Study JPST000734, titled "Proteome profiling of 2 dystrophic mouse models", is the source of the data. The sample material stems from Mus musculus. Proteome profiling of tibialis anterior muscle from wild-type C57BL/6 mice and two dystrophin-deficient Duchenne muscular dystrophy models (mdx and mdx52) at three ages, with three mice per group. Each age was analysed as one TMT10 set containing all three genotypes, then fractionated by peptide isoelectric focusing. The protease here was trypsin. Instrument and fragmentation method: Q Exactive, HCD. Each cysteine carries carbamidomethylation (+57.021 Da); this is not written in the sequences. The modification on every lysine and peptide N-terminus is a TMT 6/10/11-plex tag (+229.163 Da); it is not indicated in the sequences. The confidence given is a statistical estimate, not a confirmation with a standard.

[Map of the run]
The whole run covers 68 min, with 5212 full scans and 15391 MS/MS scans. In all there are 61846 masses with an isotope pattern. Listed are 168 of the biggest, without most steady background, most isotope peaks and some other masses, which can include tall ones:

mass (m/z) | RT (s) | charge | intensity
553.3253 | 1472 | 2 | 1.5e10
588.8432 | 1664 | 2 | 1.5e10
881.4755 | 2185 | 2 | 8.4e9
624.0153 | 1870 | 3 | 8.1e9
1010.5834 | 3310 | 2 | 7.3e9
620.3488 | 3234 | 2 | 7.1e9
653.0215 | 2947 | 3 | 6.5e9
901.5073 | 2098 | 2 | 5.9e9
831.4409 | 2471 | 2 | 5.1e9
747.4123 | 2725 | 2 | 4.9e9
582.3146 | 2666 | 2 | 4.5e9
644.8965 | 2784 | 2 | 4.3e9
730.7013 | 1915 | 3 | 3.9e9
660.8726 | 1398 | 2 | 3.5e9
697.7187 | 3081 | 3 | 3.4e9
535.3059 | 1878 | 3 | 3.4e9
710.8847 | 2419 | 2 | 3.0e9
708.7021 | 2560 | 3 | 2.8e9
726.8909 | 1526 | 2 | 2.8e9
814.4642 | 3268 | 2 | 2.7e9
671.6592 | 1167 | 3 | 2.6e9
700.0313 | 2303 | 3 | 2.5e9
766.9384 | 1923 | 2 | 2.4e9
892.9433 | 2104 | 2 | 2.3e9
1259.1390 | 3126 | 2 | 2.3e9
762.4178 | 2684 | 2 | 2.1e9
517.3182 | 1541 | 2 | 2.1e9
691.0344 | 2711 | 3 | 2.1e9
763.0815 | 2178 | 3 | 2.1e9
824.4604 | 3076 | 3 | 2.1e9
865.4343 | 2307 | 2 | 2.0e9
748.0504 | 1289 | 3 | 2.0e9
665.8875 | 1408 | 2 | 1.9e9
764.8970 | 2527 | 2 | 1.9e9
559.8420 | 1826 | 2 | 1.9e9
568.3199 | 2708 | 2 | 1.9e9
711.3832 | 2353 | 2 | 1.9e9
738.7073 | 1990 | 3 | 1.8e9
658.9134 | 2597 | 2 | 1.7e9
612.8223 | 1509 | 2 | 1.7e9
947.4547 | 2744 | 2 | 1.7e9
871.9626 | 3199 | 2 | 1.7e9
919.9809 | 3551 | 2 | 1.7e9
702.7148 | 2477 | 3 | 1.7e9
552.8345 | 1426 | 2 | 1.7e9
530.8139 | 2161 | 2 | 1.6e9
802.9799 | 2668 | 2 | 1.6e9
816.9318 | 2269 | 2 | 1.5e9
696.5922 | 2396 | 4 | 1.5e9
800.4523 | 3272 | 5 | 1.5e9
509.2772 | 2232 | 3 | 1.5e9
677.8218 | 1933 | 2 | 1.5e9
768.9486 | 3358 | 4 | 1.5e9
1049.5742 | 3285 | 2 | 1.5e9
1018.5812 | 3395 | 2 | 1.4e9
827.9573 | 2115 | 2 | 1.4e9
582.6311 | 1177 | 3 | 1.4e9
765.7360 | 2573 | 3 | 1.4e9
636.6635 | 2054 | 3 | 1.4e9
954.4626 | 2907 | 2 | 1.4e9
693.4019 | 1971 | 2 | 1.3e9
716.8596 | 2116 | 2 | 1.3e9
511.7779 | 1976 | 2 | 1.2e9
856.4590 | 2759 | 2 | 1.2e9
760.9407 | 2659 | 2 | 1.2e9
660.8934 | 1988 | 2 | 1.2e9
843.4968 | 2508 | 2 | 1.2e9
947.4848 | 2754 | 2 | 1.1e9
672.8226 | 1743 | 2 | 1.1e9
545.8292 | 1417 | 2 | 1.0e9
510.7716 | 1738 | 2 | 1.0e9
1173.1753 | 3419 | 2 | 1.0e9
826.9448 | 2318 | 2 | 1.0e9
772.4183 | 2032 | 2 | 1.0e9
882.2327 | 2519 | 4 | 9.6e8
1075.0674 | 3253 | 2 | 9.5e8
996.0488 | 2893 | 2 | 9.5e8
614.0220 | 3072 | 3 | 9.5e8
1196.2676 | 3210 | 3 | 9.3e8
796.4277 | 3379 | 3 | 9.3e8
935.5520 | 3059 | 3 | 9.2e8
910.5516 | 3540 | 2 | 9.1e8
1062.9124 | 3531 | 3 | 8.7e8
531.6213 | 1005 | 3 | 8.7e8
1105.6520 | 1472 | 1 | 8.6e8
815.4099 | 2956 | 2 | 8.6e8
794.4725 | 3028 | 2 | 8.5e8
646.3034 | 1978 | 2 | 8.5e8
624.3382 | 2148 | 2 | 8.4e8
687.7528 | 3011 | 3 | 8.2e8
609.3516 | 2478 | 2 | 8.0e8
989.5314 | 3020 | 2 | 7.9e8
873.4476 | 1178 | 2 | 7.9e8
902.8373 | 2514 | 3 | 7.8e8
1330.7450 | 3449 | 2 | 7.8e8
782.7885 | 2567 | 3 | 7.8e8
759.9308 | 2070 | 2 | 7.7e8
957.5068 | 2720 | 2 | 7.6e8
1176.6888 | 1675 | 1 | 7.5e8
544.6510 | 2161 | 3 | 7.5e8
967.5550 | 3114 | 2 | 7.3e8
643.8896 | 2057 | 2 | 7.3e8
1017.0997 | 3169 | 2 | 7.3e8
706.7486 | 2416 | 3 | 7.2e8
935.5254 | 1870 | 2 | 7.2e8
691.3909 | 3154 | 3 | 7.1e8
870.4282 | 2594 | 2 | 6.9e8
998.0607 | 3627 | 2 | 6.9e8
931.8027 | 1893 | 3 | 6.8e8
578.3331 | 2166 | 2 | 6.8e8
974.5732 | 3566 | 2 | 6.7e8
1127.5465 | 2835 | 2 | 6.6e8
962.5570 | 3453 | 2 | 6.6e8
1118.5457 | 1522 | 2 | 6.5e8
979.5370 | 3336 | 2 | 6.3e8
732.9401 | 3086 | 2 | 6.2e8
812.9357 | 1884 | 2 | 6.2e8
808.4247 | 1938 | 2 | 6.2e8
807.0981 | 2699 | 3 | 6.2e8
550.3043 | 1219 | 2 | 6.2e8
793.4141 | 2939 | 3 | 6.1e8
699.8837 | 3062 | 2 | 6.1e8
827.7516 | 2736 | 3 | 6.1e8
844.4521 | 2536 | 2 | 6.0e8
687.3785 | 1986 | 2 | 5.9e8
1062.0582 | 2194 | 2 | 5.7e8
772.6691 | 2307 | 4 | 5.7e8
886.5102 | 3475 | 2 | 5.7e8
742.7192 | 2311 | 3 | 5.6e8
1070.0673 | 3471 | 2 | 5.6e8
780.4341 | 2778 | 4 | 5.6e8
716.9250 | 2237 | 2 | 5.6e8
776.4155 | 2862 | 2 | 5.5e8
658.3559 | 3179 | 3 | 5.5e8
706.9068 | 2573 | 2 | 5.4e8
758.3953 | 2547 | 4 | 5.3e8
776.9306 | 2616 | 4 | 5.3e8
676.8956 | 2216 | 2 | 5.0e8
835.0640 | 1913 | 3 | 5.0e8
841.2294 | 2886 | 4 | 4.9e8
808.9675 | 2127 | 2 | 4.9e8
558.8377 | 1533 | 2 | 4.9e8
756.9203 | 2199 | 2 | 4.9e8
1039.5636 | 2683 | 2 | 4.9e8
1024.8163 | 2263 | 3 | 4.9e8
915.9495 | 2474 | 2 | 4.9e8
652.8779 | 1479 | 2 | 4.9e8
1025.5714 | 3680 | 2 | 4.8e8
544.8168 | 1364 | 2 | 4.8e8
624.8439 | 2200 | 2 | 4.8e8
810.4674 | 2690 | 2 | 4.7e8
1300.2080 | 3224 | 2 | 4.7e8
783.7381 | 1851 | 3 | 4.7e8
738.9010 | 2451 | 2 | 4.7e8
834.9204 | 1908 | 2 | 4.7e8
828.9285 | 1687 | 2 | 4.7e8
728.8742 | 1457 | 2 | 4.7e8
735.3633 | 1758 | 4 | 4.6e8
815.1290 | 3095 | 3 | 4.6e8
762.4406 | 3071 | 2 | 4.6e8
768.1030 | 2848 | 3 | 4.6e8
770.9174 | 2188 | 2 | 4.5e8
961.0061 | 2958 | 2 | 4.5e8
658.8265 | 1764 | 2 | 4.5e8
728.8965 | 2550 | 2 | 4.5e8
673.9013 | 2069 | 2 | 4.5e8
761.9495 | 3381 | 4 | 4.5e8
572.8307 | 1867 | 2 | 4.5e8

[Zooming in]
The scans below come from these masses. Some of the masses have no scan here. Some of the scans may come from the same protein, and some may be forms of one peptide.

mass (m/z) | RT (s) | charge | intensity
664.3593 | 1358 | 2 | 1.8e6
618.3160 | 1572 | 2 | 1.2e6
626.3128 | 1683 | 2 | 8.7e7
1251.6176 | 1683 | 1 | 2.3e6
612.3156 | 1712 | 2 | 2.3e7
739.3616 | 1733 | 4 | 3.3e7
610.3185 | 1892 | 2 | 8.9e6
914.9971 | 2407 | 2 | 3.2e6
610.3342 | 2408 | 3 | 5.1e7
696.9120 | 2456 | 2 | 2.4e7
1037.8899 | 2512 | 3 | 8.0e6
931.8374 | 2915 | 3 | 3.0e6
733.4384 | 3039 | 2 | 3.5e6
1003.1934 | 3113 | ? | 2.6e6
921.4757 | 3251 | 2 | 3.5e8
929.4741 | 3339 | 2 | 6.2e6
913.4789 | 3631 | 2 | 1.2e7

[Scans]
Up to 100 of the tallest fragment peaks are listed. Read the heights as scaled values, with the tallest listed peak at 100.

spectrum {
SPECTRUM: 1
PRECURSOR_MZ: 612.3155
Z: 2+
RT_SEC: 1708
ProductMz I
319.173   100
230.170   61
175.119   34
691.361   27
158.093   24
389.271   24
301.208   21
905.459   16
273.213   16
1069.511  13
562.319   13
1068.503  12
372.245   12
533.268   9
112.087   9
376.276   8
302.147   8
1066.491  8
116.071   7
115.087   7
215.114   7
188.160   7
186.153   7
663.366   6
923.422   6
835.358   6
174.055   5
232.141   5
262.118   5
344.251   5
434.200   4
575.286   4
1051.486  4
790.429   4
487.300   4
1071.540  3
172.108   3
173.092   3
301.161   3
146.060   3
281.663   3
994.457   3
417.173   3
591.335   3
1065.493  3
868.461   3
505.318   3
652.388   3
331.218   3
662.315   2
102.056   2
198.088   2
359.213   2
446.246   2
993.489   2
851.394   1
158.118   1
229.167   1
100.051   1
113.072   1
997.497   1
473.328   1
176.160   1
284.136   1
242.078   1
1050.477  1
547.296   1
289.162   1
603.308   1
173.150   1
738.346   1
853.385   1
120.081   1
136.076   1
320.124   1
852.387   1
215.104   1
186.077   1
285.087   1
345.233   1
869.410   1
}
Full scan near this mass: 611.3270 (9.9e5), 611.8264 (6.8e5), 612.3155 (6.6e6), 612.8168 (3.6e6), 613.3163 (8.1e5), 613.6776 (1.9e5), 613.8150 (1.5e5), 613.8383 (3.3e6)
Call: AAW[Trp->Kynurenin]EVDSGR, probability 90%
Source protein: Medium-chain specific acyl-CoA dehydrogenase, mitochondrial (Acadm, P45952)
Interpreted peaks: y(3) = 319.173 | cleaved tag = 230.170 | y(1) = 175.119 | b(4) = 691.361 | y(1)-NH3 = 158.093 | b(1) = 301.208 | b(6) = 905.459 | a(1) = 273.213 | b(3) = 562.319 | b(2) = 372.245 | y(5) = 533.268 | immonium R-NH3 = 112.087 | y(3)-NH3 = 302.147 | y(2)-NH3 = 215.114 | a(4) = 663.366 | y(8) = 923.422 | y(7)-NH3 = 835.358 | y(2) = 232.141 | int. AW[Trp->Kynurenin] = 262.118 | a(2) = 344.251 | y(4) = 434.200 | b(5) = 790.429 | y(3)-H2O = 301.161 | y(4)-NH3 = 417.173 | y(6) = 662.315 | immonium E = 102.056 | prec-H2O++ = 603.308 | y(7) M+1 = 853.385 | int. W[Trp->Kynurenin]E = 320.124 | y(7) = 852.387 | int. VD = 215.104

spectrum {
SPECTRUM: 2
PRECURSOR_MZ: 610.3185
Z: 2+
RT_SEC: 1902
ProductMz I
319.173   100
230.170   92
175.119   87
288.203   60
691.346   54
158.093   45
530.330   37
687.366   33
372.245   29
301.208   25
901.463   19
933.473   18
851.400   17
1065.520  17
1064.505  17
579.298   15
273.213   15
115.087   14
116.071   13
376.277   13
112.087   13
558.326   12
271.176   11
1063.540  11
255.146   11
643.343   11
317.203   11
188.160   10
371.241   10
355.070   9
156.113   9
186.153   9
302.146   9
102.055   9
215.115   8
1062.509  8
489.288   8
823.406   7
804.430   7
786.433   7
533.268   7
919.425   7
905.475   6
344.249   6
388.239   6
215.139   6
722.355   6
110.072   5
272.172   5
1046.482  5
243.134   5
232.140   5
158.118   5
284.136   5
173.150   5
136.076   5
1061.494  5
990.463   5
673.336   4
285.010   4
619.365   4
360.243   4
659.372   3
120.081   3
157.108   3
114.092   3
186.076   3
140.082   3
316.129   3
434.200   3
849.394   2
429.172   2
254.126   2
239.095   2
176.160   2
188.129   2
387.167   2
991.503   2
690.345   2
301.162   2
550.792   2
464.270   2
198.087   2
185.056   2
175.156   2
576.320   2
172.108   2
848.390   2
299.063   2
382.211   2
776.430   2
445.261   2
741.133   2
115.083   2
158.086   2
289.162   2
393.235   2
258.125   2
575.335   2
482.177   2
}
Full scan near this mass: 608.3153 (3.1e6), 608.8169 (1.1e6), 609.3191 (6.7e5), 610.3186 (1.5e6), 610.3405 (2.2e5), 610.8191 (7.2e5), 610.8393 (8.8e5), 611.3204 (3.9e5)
Compared with scan 1, this peptide measures about 3.99 Da lighter. The peaks in common include that scan's b(1), b(2), y(1), y(2), y(3), y(4) and y(5). Shifted by that mass: scan 1's b(3) to 558.326, b(4) to 687.366, b(5) to 786.433, b(6) to 901.463, y(7) to 848.390.
Call: AAWEVDSGR, probability 99%
Source protein: Medium-chain specific acyl-CoA dehydrogenase, mitochondrial (Acadm, P45952)
Interpreted peaks: y(3) = 319.173 | cleaved tag = 230.170 | y(1) = 175.119 | y(1)-NH3 = 158.093 | a(3) = 530.330 | b(4) = 687.366 | b(2) = 372.245 | b(1) = 301.208 | b(6) = 901.463 | a(1) = 273.213 | immonium R-NH3 = 112.087 | b(3) = 558.326 | y(3)-NH3 = 302.146 | immonium E = 102.055 | y(2)-NH3 = 215.115 | b(5) = 786.433 | y(5) = 533.268 | y(8) = 919.425 | a(2) = 344.249 | y(2) = 232.140 | a(4) = 659.372 | y(1)-H2O = 157.108 | int. WE = 316.129 | y(4) = 434.200 | int. AWE = 387.167 | y(3)-H2O = 301.162 | y(7) = 848.390 | int. AW = 258.125

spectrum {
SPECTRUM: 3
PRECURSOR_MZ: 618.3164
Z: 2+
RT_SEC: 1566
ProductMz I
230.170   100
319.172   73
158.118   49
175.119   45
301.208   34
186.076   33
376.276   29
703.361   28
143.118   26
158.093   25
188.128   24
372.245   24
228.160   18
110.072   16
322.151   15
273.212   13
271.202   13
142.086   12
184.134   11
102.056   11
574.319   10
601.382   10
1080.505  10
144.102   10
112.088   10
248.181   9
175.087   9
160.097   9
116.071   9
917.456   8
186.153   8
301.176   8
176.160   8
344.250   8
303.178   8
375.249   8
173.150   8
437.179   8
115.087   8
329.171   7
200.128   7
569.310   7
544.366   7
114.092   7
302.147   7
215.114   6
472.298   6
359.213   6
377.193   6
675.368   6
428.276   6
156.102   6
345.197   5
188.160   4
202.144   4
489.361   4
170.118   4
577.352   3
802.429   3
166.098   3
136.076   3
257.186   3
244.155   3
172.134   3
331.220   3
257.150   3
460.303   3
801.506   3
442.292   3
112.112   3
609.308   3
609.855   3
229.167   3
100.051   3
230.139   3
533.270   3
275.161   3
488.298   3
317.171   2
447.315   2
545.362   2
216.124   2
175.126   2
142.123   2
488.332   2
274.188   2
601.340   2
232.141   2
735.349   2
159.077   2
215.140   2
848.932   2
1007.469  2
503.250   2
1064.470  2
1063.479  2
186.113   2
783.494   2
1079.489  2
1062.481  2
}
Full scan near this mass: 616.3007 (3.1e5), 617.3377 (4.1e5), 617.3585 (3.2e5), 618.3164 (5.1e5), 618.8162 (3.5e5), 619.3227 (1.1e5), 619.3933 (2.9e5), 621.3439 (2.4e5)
Against scan 2, the neutral mass is about 16.00 Da heavier. The peaks in common include that scan's b(1), b(2), y(1), y(2), y(3) and y(5). Moved by the same mass: scan 2's b(3) to 574.319, b(4) to 703.361, b(5) to 802.429, b(6) to 917.456.
Call: AAW[Oxidation]EVDSGR, probability 90%
Source protein: Medium-chain specific acyl-CoA dehydrogenase, mitochondrial (Acadm, P45952)
Interpreted peaks: cleaved tag = 230.170 | y(3) = 319.172 | y(1) = 175.119 | b(1) = 301.208 | b(4) = 703.361 | y(1)-NH3 = 158.093 | b(2) = 372.245 | a(1) = 273.212 | immonium E = 102.056 | b(3) = 574.319 | immonium R-NH3 = 112.088 | b(6) = 917.456 | a(2) = 344.250 | y(3)-NH3 = 302.147 | y(2)-NH3 = 215.114 | a(4) = 675.368 | b(5) = 802.429 | prec-H2O++ = 609.308 | y(5) = 533.270 | y(2) = 232.141

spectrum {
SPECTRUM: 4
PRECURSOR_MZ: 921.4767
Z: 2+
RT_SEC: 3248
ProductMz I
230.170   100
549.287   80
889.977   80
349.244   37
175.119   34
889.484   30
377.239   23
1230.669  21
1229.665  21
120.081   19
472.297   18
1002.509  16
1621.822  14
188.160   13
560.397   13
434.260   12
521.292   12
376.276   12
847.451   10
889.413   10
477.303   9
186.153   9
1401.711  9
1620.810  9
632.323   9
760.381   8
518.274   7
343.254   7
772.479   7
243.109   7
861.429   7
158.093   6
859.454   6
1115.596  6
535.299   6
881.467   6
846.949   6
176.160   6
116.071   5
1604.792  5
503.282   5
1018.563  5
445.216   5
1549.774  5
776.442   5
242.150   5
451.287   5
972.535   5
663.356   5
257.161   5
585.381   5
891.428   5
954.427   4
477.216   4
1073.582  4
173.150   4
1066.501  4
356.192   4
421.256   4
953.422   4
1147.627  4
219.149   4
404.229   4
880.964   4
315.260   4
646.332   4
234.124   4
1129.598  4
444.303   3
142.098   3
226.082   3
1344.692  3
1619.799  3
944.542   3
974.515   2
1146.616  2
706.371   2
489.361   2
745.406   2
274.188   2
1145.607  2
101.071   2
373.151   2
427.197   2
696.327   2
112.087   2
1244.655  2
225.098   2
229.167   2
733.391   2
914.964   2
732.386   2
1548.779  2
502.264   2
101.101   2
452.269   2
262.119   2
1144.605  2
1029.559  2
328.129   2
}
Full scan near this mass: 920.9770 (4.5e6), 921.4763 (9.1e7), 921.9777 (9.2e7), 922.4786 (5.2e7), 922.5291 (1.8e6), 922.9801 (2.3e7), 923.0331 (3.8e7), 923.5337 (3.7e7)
Call: FGDM[Oxidation]QEIIQNFVR, probability 99%
Source protein: Protein NDRG2 (Ndrg2, Q9QYG0)
Interpreted peaks: cleaved tag = 230.170 | b(3) = 549.287 | a(1) = 349.244 | y(1) = 175.119 | b(1) = 377.239 | y(10)-CH4SO M+1 = 1230.669 | y(10)-CH4SO = 1229.665 | immonium F = 120.081 | b(7)-CH4SO = 1002.509 | b(2) = 434.260 | a(3) = 521.292 | y(12)-CH4SO = 1401.711 | b(4)-CH4SO = 632.323 | b(5)-CH4SO = 760.381 | y(4)-NH3 = 518.274 | y(1)-NH3 = 158.093 | b(8)-CH4SO = 1115.596 | y(4) = 535.299 | y(8) = 1018.563 | y(6) = 776.442 | y(5) = 663.356 | y(2)-NH3 = 257.161 | b(6) M+1 = 954.427 | b(7) = 1066.501 | int. IQN = 356.192 | y(3) = 421.256 | b(6) = 953.422 | y(3)-NH3 = 404.229 | y(5)-NH3 = 646.332 | y(9)-NH3 = 1129.598 | y(11)-CH4SO = 1344.692 | y(2) = 274.188 | immonium Q = 101.071 | b(4) = 696.327 | immonium R-NH3 = 112.087

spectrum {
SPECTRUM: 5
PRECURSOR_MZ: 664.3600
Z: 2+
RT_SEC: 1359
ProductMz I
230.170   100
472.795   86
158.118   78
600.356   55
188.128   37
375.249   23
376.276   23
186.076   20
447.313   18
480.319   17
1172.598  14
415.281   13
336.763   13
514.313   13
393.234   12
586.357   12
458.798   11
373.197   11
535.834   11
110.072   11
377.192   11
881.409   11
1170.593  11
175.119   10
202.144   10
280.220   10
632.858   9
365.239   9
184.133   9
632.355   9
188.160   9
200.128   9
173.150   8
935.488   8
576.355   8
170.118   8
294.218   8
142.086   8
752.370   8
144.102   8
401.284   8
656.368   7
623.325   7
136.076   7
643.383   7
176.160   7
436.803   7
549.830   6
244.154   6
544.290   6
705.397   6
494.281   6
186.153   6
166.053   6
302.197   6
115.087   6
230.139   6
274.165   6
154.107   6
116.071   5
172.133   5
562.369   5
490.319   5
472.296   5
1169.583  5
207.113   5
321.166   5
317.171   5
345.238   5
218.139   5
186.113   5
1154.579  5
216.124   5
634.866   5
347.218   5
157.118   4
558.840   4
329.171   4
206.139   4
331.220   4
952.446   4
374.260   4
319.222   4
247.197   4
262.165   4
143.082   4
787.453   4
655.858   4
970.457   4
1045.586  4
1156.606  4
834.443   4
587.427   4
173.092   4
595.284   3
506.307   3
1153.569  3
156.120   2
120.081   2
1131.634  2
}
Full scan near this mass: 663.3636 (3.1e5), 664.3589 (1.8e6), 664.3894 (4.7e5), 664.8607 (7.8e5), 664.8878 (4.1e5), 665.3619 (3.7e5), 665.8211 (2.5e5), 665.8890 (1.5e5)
Call: YTEEEAK, probability 90%
Source protein: Cytochrome c1, heme protein, mitochondrial (Cyc1, Q9D0M3)
Interpreted peaks: cleaved tag = 230.170 | y(1) = 376.276 | y(2) = 447.313 | b(1) = 393.234 | b(5) = 881.409 | a(1) = 365.239 | y(6) = 935.488 | y(3) = 576.355 | b(4) = 752.370 | b(3) = 623.325 | immonium Y = 136.076 | y(4) = 705.397 | b(2) = 494.281 | b(6) = 952.446 | y(5) = 834.443

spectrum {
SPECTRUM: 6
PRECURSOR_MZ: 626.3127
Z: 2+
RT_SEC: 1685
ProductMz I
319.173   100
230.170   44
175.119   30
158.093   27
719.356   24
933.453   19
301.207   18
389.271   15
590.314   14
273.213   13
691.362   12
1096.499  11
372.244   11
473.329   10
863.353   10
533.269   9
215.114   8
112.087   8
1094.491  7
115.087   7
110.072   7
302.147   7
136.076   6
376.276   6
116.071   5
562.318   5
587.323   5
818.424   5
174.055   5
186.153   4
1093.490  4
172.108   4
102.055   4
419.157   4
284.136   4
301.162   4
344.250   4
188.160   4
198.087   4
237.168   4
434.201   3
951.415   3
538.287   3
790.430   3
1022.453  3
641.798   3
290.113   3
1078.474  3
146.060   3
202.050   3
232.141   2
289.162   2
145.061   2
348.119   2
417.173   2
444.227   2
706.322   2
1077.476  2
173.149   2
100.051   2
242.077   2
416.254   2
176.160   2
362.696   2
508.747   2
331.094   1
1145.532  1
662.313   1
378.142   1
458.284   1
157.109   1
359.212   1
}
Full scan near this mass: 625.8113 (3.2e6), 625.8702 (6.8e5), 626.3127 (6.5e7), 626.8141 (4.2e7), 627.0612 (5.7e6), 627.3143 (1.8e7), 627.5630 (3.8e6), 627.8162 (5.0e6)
Relative to scan 2, the neutral mass is about 31.99 Da heavier. Shared peaks include that scan's b(1), b(2), y(1), y(2), y(3), y(4) and y(5). Moved by the same mass: that scan's b(3) to 590.314, b(4) to 719.356, b(5) to 818.424, b(6) to 933.453, y(8) to 951.415.
Call: AAW[Dioxidation]EVDSGR, probability 90%
Source protein: Medium-chain specific acyl-CoA dehydrogenase, mitochondrial (Acadm, P45952)
Interpreted peaks: y(3) = 319.173 | cleaved tag = 230.170 | y(1) = 175.119 | y(1)-NH3 = 158.093 | b(4) = 719.356 | b(6) = 933.453 | b(1) = 301.207 | b(3) = 590.314 | a(1) = 273.213 | a(4) = 691.362 | b(2) = 372.244 | y(7)-NH3 = 863.353 | y(5) = 533.269 | y(2)-NH3 = 215.114 | immonium R-NH3 = 112.087 | y(3)-NH3 = 302.147 | a(3) = 562.318 | b(5) = 818.424 | immonium E = 102.055 | int. AW[Dioxidation]E = 419.157 | y(3)-H2O = 301.162 | a(2) = 344.250 | y(4) = 434.201 | y(8) = 951.415 | a(5) = 790.430 | int. AW[Dioxidation] = 290.113 | y(2) = 232.141 | int. SG = 145.061 | int. W[Dioxidation]E = 348.119 | y(4)-NH3 = 417.173 | y(6) = 662.313 | y(1)-H2O = 157.109

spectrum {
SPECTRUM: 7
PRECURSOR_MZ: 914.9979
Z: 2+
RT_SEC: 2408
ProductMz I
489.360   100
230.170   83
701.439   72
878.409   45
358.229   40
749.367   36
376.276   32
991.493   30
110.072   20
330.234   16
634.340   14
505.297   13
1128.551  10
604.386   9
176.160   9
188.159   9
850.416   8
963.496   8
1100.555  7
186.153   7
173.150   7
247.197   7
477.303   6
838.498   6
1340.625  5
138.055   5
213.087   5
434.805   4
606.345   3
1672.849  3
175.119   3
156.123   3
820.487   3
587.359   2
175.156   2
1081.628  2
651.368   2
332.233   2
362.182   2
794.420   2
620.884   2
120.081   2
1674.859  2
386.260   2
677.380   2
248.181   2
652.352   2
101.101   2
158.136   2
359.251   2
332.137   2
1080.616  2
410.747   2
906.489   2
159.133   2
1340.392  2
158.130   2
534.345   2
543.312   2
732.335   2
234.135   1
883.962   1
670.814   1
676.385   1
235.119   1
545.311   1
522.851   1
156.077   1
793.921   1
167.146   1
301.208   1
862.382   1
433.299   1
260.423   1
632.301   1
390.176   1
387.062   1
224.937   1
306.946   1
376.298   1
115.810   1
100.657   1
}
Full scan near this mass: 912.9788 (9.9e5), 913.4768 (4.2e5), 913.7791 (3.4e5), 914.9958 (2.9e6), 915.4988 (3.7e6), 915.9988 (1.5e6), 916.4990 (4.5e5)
Call: QFEDELHPDLK, probability 99%
Source protein: Peptidyl-prolyl cis-trans isomerase-like 1 (Ppil1, Q9D0W5)
Interpreted peaks: y(2) = 489.360 | cleaved tag = 230.170 | y(4) = 701.439 | b(5) = 878.409 | b(1) = 358.229 | b(4) = 749.367 | y(1) = 376.276 | b(6) = 991.493 | immonium H = 110.072 | a(1) = 330.234 | b(3) = 634.340 | b(2) = 505.297 | b(7) = 1128.551 | y(3) = 604.386 | a(5) = 850.416 | a(6) = 963.496 | a(7) = 1100.555 | a(2) = 477.303 | y(5) = 838.498 | b(9) = 1340.625 | int. PD = 213.087 | a(3) = 606.345 | y(5)-H2O = 820.487 | y(3)-NH3 = 587.359 | y(7) M+1 = 1081.628 | immonium F = 120.081 | y(1)-NH3 = 359.251 | y(7) = 1080.616 | y(5)-H2O++ = 410.747 | prec-NH3++ = 906.489 | b(4)-NH3 = 732.335 | b(9)++ = 670.814 | int. HP = 235.119

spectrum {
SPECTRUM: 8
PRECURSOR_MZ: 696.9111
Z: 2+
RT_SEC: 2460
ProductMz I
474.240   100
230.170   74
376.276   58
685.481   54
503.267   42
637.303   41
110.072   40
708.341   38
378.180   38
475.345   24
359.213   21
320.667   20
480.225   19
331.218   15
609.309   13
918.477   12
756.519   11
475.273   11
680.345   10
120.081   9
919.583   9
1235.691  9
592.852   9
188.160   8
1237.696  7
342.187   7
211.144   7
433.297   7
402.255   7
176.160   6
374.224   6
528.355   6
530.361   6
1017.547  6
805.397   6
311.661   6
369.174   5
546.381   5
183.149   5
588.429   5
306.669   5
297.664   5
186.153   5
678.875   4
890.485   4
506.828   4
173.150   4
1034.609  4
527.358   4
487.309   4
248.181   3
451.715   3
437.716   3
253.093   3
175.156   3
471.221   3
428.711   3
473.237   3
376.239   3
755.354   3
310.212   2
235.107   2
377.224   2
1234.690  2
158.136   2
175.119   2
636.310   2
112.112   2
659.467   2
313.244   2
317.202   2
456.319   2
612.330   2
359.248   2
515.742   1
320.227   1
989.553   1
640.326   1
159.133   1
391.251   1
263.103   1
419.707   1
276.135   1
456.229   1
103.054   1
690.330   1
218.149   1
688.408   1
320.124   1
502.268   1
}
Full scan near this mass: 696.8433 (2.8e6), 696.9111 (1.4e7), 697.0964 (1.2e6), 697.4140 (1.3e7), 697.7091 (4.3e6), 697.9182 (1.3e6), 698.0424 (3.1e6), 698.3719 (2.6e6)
Call: EDYAPLVK, probability 99%
Source protein: ADP-ribosyl cyclase/cyclic ADP-ribose hydrolase 1 (Cd38, P56528)
Interpreted peaks: b(2) = 474.240 | cleaved tag = 230.170 | y(1) = 376.276 | y(4) = 685.481 | b(3) = 637.303 | b(4) = 708.341 | y(2) = 475.345 | b(1) = 359.213 | a(1) = 331.218 | a(3) = 609.309 | b(6) = 918.477 | y(5) = 756.519 | a(4) = 680.345 | y(6) = 919.583 | int. PL = 211.144 | b(7) = 1017.547 | b(5) = 805.397 | int. PL-CO = 183.149 | y(3) = 588.429 | a(6) = 890.485 | y(7) = 1034.609 | int. PLV = 310.212 | int. YA = 235.107 | y(1)-NH3 = 359.248 | a(7) = 989.553 | b(2)-H2O = 456.229 | b(4)-H2O = 690.330
Likely interfering peptide: SGEHDFGAAFDGDGDRNM[Oxidation]ILGK (4+), giving b(2) = 374.224 | y(2) = 433.297 | b(3) = 503.267 | y(3) = 546.381 | b(4) = 640.326 | y(4) = 659.467 | b(5) = 755.354

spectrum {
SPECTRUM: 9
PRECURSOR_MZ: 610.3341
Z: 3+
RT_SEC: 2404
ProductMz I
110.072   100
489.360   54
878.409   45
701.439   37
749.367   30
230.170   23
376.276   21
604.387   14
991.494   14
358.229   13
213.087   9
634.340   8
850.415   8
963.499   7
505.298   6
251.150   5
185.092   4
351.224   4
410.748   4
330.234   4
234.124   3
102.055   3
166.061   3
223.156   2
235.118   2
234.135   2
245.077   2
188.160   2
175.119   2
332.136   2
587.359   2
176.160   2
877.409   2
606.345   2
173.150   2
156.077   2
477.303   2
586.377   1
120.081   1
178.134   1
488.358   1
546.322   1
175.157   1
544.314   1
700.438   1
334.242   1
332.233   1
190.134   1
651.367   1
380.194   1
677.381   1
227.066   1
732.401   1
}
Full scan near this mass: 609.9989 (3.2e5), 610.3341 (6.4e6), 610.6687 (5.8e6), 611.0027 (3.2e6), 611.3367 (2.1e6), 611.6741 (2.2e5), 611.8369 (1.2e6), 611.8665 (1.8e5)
Same neutral mass as scan 7, at another charge and at about the same time. The peaks in common include that scan's b(3), b(4), b(5), b(6), y(1), y(2), y(3) and y(4).
Call: QFEDELHPDLK, probability 99%
Source protein: Peptidyl-prolyl cis-trans isomerase-like 1 (Ppil1, Q9D0W5)
Interpreted peaks: immonium H = 110.072 | y(2) = 489.360 | b(5) = 878.409 | y(4) = 701.439 | b(4) = 749.367 | cleaved tag = 230.170 | y(1) = 376.276 | y(3) = 604.387 | b(6) = 991.494 | b(1) = 358.229 | int. PD = 213.087 | b(3) = 634.340 | a(5) = 850.415 | a(6) = 963.499 | b(2) = 505.298 | int. LH = 251.150 | int. PD-CO = 185.092 | y(4)++ = 351.224 | y(5)-H2O++ = 410.748 | a(1) = 330.234 | immonium E = 102.055 | int. LH-CO = 223.156 | int. HP = 235.118 | int. ED = 245.077 | y(3)-NH3 = 587.359 | a(3) = 606.345 | a(2) = 477.303 | y(3)-H2O = 586.377 | immonium F = 120.081 | int. ELH = 380.194 | int. ED-H2O = 227.066

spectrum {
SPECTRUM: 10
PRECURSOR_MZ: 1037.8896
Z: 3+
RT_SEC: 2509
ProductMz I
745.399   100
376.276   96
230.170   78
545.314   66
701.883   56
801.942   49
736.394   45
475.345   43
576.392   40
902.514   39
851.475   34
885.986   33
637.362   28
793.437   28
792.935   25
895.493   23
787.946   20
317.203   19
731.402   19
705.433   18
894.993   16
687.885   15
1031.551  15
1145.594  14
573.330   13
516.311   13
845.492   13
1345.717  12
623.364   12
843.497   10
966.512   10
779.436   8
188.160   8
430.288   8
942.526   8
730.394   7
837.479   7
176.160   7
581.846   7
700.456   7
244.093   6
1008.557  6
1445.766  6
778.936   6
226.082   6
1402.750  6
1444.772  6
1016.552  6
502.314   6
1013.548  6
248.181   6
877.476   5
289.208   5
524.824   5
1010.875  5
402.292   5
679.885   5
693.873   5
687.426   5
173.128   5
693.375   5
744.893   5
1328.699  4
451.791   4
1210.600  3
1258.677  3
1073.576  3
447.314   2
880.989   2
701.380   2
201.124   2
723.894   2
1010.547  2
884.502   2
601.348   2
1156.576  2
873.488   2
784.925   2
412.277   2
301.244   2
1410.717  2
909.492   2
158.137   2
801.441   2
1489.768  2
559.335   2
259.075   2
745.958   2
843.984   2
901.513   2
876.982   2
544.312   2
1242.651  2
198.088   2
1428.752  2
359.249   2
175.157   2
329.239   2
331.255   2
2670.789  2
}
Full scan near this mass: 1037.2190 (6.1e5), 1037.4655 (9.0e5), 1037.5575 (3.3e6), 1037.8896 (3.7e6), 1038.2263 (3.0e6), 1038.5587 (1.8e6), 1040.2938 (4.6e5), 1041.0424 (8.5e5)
Call: SLDKENQESLVSLNEGGM[Oxidation]ETVK via the M+1 peak, probability 90%; else SLDKENQESLVSLN[Deamidated]EGGM[Oxidation]ETVK, probability 10%
The 1 Da shift has two readings: isotope or deamidation.
Source protein: Nestin (Nes, Q6P5H2)
Interpreted peaks, taking the likeliest candidate: b(9)++ = 745.399 | y(1) = 376.276 | cleaved tag = 230.170 | b(3) = 545.314 | b(8)++ = 701.883 | b(10)++ = 801.942 | b(9)-H2O++ = 736.394 | y(2) = 475.345 | y(3) = 576.392 | y(7)-CH4SO = 902.514 | b(11)++ = 851.475 | b(12)-H2O++ = 885.986 | b(7)++ = 637.362 | b(10)-H2O++ M+1 = 793.437 | b(10)-H2O++ = 792.935 | b(12)++ M+1 = 895.493 | b(1) = 317.203 | y(4) = 705.433 | b(12)++ = 894.993 | prec-H2O+++ = 1031.551 | y(9)-CH4SO = 1145.594 | b(6)++ = 573.330 | b(5)++ = 516.311 | y(6)-CH4SO = 845.492 | y(11)-CH4SO = 1345.717 | y(7) = 966.512 | b(2) = 430.288 | b(13)-H2O++ = 942.526 | int. EN = 244.093 | b(14)++ = 1008.557 | int. EN-H2O = 226.082 | b(8) = 1402.750 | a(1) = 289.208 | a(2) = 402.292 | b(8)-NH3++ M+1 = 693.873 | y(4)-H2O = 687.426 | int. SL-CO = 173.128 | b(8)-NH3++ = 693.375 | b(4)++ = 451.791 | y(10)-CH4SO = 1258.677 | int. SL = 201.124 | int. KEN = 601.348 | b(2)-H2O = 412.277 | y(6) = 909.492 | y(1)-NH3 = 359.249

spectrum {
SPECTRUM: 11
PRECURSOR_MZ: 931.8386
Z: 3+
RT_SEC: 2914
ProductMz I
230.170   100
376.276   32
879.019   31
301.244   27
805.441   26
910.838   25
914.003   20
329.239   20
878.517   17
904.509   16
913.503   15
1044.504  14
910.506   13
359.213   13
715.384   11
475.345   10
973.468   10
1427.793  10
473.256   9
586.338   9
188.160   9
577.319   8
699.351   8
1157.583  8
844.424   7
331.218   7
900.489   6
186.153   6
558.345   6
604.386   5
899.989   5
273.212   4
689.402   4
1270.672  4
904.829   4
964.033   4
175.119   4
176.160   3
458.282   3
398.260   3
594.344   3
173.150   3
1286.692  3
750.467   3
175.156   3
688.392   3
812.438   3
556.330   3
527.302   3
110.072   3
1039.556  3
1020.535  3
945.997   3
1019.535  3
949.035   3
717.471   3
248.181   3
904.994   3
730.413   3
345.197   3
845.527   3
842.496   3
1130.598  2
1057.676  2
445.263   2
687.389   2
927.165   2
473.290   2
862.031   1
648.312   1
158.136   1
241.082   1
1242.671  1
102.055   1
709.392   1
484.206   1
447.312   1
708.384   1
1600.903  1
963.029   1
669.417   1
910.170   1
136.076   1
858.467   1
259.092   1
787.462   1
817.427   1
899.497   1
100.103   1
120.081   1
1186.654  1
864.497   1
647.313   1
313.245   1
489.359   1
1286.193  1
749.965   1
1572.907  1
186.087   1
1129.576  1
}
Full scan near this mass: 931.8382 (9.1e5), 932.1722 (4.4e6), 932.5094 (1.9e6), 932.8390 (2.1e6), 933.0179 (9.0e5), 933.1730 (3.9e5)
Call: ENLEEEAIIM[Oxidation]KDVPNW[Dioxidation]K, probability 90%
Source protein: NADH dehydrogenase [ubiquinone] 1 alpha subcomplex subunit 13 (Ndufa13, Q9ERS2)
Interpreted peaks: cleaved tag = 230.170 | y(1) = 376.276 | y(4) = 805.441 | prec-CH4SO+++ M+1 = 910.838 | y(5) = 904.509 | b(7) = 1044.504 | prec-CH4SO+++ = 910.506 | b(1) = 359.213 | b(4) = 715.384 | b(6) = 973.468 | b(2) = 473.256 | b(3) = 586.338 | y(2)-NH3 = 577.319 | b(8) = 1157.583 | b(5) = 844.424 | a(1) = 331.218 | a(3) = 558.345 | b(9) = 1270.672 | y(2) = 594.344 | y(16)+++ = 812.438 | y(6) M+1 = 1020.535 | y(6) = 1019.535 | a(2) = 445.263 | a(4) = 687.389 | a(9) = 1242.671 | immonium E = 102.055 | y(3) = 708.384 | int. KDVP = 669.417 | y(9)-CH4SO = 1572.907

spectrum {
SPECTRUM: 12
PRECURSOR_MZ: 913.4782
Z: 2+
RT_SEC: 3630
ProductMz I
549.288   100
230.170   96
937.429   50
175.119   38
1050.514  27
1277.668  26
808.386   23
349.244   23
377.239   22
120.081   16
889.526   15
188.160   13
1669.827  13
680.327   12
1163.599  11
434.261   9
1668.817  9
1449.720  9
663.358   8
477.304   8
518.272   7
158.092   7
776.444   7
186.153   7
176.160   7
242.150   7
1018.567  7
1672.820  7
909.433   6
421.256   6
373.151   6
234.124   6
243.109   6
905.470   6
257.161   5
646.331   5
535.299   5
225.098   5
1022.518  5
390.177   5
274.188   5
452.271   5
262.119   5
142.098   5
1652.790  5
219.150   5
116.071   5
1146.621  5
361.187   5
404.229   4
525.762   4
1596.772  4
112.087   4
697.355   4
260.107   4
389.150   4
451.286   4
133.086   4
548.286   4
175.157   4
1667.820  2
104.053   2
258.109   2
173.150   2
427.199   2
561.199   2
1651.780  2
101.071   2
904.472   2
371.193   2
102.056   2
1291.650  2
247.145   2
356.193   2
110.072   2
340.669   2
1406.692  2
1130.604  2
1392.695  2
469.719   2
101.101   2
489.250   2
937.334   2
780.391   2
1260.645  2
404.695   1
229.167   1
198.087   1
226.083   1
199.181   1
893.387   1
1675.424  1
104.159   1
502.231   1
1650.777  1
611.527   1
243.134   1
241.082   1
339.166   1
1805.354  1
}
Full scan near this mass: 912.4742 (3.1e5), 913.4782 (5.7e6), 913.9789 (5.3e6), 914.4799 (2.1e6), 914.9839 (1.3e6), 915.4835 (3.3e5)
Relative to scan 4, this peptide measures about 16.00 Da lighter. Shared peaks include that scan's b(3), y(1), y(2), y(3), y(4), y(5), y(6) and y(8). Moved by the same mass: scan 4's b(4) to 680.327, b(6) to 937.429, b(7) to 1050.514.
Call: FGDMQEIIQNFVR, probability 99%
Source protein: Protein NDRG2 (Ndrg2, Q9QYG0)
Interpreted peaks: b(3) = 549.288 | cleaved tag = 230.170 | b(6) = 937.429 | y(1) = 175.119 | b(7) = 1050.514 | y(10) = 1277.668 | b(5) = 808.386 | a(1) = 349.244 | b(1) = 377.239 | immonium F = 120.081 | y(7) = 889.526 | b(4) = 680.327 | b(8) = 1163.599 | b(2) = 434.261 | y(12) = 1449.720 | y(5) = 663.358 | y(4)-NH3 = 518.272 | y(1)-NH3 = 158.092 | y(6) = 776.444 | int. IQ = 242.150 | y(8) = 1018.567 | a(6) = 909.433 | y(3) = 421.256 | int. NF-CO = 234.124 | int. QN = 243.109 | y(2)-NH3 = 257.161 | y(5)-NH3 = 646.331 | y(4) = 535.299 | a(7) = 1022.518 | int. QNF = 390.177 | y(2) = 274.188 | int. NF = 262.119 | int. FV-CO = 219.150 | y(9) = 1146.621 | int. NFV = 361.187 | y(3)-NH3 = 404.229 | immonium R-NH3 = 112.087 | int. MQ = 260.107 | int. MQE = 389.150 | immonium M = 104.053 | int. QE = 258.109 | immonium Q = 101.071 | prec-H2O++ = 904.472 | int. QEI = 371.193 | immonium E = 102.056 | b(9) = 1291.650 | int. FV = 247.145 | int. IQN = 356.193 | y(11) = 1392.695 | int. QNFV = 489.250 | a(5) = 780.391 | y(10)-NH3 = 1260.645 | int. MQEI = 502.231 | int. EI = 243.134

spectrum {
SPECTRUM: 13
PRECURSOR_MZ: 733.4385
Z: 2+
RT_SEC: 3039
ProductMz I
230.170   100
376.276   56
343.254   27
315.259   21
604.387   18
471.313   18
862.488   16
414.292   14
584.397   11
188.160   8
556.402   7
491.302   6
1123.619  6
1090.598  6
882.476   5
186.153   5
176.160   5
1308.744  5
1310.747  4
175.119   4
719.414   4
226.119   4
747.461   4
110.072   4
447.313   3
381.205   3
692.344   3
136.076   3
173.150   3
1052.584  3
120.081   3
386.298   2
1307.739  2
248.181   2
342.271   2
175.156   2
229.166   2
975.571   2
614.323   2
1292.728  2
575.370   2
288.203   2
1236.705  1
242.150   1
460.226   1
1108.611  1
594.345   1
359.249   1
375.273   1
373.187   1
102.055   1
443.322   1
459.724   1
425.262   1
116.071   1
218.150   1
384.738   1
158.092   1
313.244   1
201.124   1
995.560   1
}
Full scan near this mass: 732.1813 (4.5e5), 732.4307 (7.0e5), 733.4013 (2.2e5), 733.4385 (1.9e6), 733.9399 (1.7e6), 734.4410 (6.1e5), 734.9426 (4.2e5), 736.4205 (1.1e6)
Call: IAGLYDLDK, probability 99%
Source protein: SNF-related serine/threonine-protein kinase (Snrk, Q8VDU5)
Interpreted peaks: cleaved tag = 230.170 | y(1) = 376.276 | b(1) = 343.254 | a(1) = 315.259 | y(3) = 604.387 | b(3) = 471.313 | b(6) = 862.488 | b(2) = 414.292 | b(4) = 584.397 | a(4) = 556.402 | y(2) = 491.302 | y(8) = 1123.619 | b(8) = 1090.598 | y(5) = 882.476 | y(4) = 719.414 | b(5) = 747.461 | immonium Y = 136.076 | y(7) = 1052.584 | a(2) = 386.298 | b(7) = 975.571 | int. AGL = 242.150 | y(1)-NH3 = 359.249 | a(3) = 443.322 | y(6) = 995.560

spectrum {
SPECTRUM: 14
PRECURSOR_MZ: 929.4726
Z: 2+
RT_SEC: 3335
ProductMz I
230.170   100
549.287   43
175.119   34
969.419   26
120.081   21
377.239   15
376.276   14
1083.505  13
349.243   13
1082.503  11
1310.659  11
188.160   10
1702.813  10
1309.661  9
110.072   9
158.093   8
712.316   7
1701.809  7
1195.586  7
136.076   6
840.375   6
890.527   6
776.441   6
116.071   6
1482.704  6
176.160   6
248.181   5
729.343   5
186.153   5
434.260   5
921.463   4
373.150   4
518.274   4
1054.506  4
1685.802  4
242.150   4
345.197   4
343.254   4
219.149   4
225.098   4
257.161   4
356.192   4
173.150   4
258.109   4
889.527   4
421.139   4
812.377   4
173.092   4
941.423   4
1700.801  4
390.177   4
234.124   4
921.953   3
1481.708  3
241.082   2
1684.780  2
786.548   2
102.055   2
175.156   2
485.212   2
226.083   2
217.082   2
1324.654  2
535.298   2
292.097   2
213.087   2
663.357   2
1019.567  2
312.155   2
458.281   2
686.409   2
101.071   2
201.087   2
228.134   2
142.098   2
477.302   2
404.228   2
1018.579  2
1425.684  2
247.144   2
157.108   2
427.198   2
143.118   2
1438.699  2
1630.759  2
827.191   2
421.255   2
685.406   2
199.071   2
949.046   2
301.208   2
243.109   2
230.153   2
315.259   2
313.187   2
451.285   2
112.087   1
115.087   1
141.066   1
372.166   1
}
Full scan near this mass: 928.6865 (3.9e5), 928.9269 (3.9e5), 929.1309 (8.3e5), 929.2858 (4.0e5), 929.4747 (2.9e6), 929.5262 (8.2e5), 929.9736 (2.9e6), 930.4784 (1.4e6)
Relative to scan 12, this peptide measures about 31.99 Da heavier. Shared peaks include scan 12's b(2), b(3), y(1), y(3), y(4), y(5), y(6) and y(7). Shifted by that mass: that scan's b(4) to 712.316, b(5) to 840.375, b(6) to 969.419, b(7) to 1082.503, b(8) to 1195.586.
Call: FGDM[Dioxidation]QEIIQNFVR, probability 90%
Source protein: Protein NDRG2 (Ndrg2, Q9QYG0)
Interpreted peaks: cleaved tag = 230.170 | b(3) = 549.287 | y(1) = 175.119 | b(6) = 969.419 | immonium F = 120.081 | b(1) = 377.239 | b(7) M+1 = 1083.505 | a(1) = 349.243 | b(7) = 1082.503 | y(10) M+1 = 1310.659 | y(10) = 1309.661 | y(1)-NH3 = 158.093 | b(4) = 712.316 | b(8) = 1195.586 | b(5) = 840.375 | y(6) = 776.441 | b(2) = 434.260 | y(4)-NH3 = 518.274 | a(7) = 1054.506 | y(2)-NH3 = 257.161 | int. IQN = 356.192 | y(7) = 889.527 | int. M[Dioxidation]QE = 421.139 | a(5) = 812.377 | a(6) = 941.423 | int. QNF = 390.177 | y(12) = 1481.708 | immonium E = 102.055 | y(4) = 535.298 | y(5) = 663.357 | immonium Q = 101.071 | y(3)-NH3 = 404.228 | y(1)-H2O = 157.108 | y(3) = 421.255 | immonium R-NH3 = 112.087

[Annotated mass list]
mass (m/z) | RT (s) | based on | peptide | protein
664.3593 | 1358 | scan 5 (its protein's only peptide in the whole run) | YTEEEAK | Cyc1 (rests on one peptide)
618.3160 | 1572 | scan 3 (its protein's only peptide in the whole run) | AAW[Oxidation]EVDSGR | Acadm (rests on one peptide)
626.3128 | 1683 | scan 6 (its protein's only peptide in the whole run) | AAW[Dioxidation]EVDSGR | Acadm (rests on one peptide)
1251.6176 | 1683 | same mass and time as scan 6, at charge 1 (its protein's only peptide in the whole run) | AAW[Dioxidation]EVDSGR | Acadm (rests on one peptide)
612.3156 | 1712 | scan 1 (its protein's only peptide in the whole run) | AAW[Trp->Kynurenin]EVDSGR | Acadm (rests on one peptide)
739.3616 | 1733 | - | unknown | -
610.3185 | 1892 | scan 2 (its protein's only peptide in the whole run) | AAWEVDSGR | Acadm (rests on one peptide)
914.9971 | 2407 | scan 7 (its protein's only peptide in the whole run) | QFEDELHPDLK | Ppil1 (rests on one peptide)
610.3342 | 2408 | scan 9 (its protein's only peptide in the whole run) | QFEDELHPDLK | Ppil1 (rests on one peptide)
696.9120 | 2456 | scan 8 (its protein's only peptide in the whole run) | EDYAPLVK | Cd38 (rests on one peptide)
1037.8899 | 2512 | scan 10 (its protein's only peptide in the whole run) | SLDKENQESLVSLNEGGM[Oxidation]ETVK via the M+1 peak | Nes (rests on one peptide)
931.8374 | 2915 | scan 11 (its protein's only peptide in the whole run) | ENLEEEAIIM[Oxidation]KDVPNW[Dioxidation]K | Ndufa13 (rests on one peptide)
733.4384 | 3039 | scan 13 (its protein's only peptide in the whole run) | IAGLYDLDK | Snrk (rests on one peptide)
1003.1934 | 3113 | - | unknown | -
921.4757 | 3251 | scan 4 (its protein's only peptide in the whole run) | FGDM[Oxidation]QEIIQNFVR | Ndrg2 (rests on one peptide)
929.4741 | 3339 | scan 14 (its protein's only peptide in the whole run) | FGDM[Dioxidation]QEIIQNFVR | Ndrg2 (rests on one peptide)
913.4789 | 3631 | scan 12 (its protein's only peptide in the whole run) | FGDMQEIIQNFVR | Ndrg2 (rests on one peptide)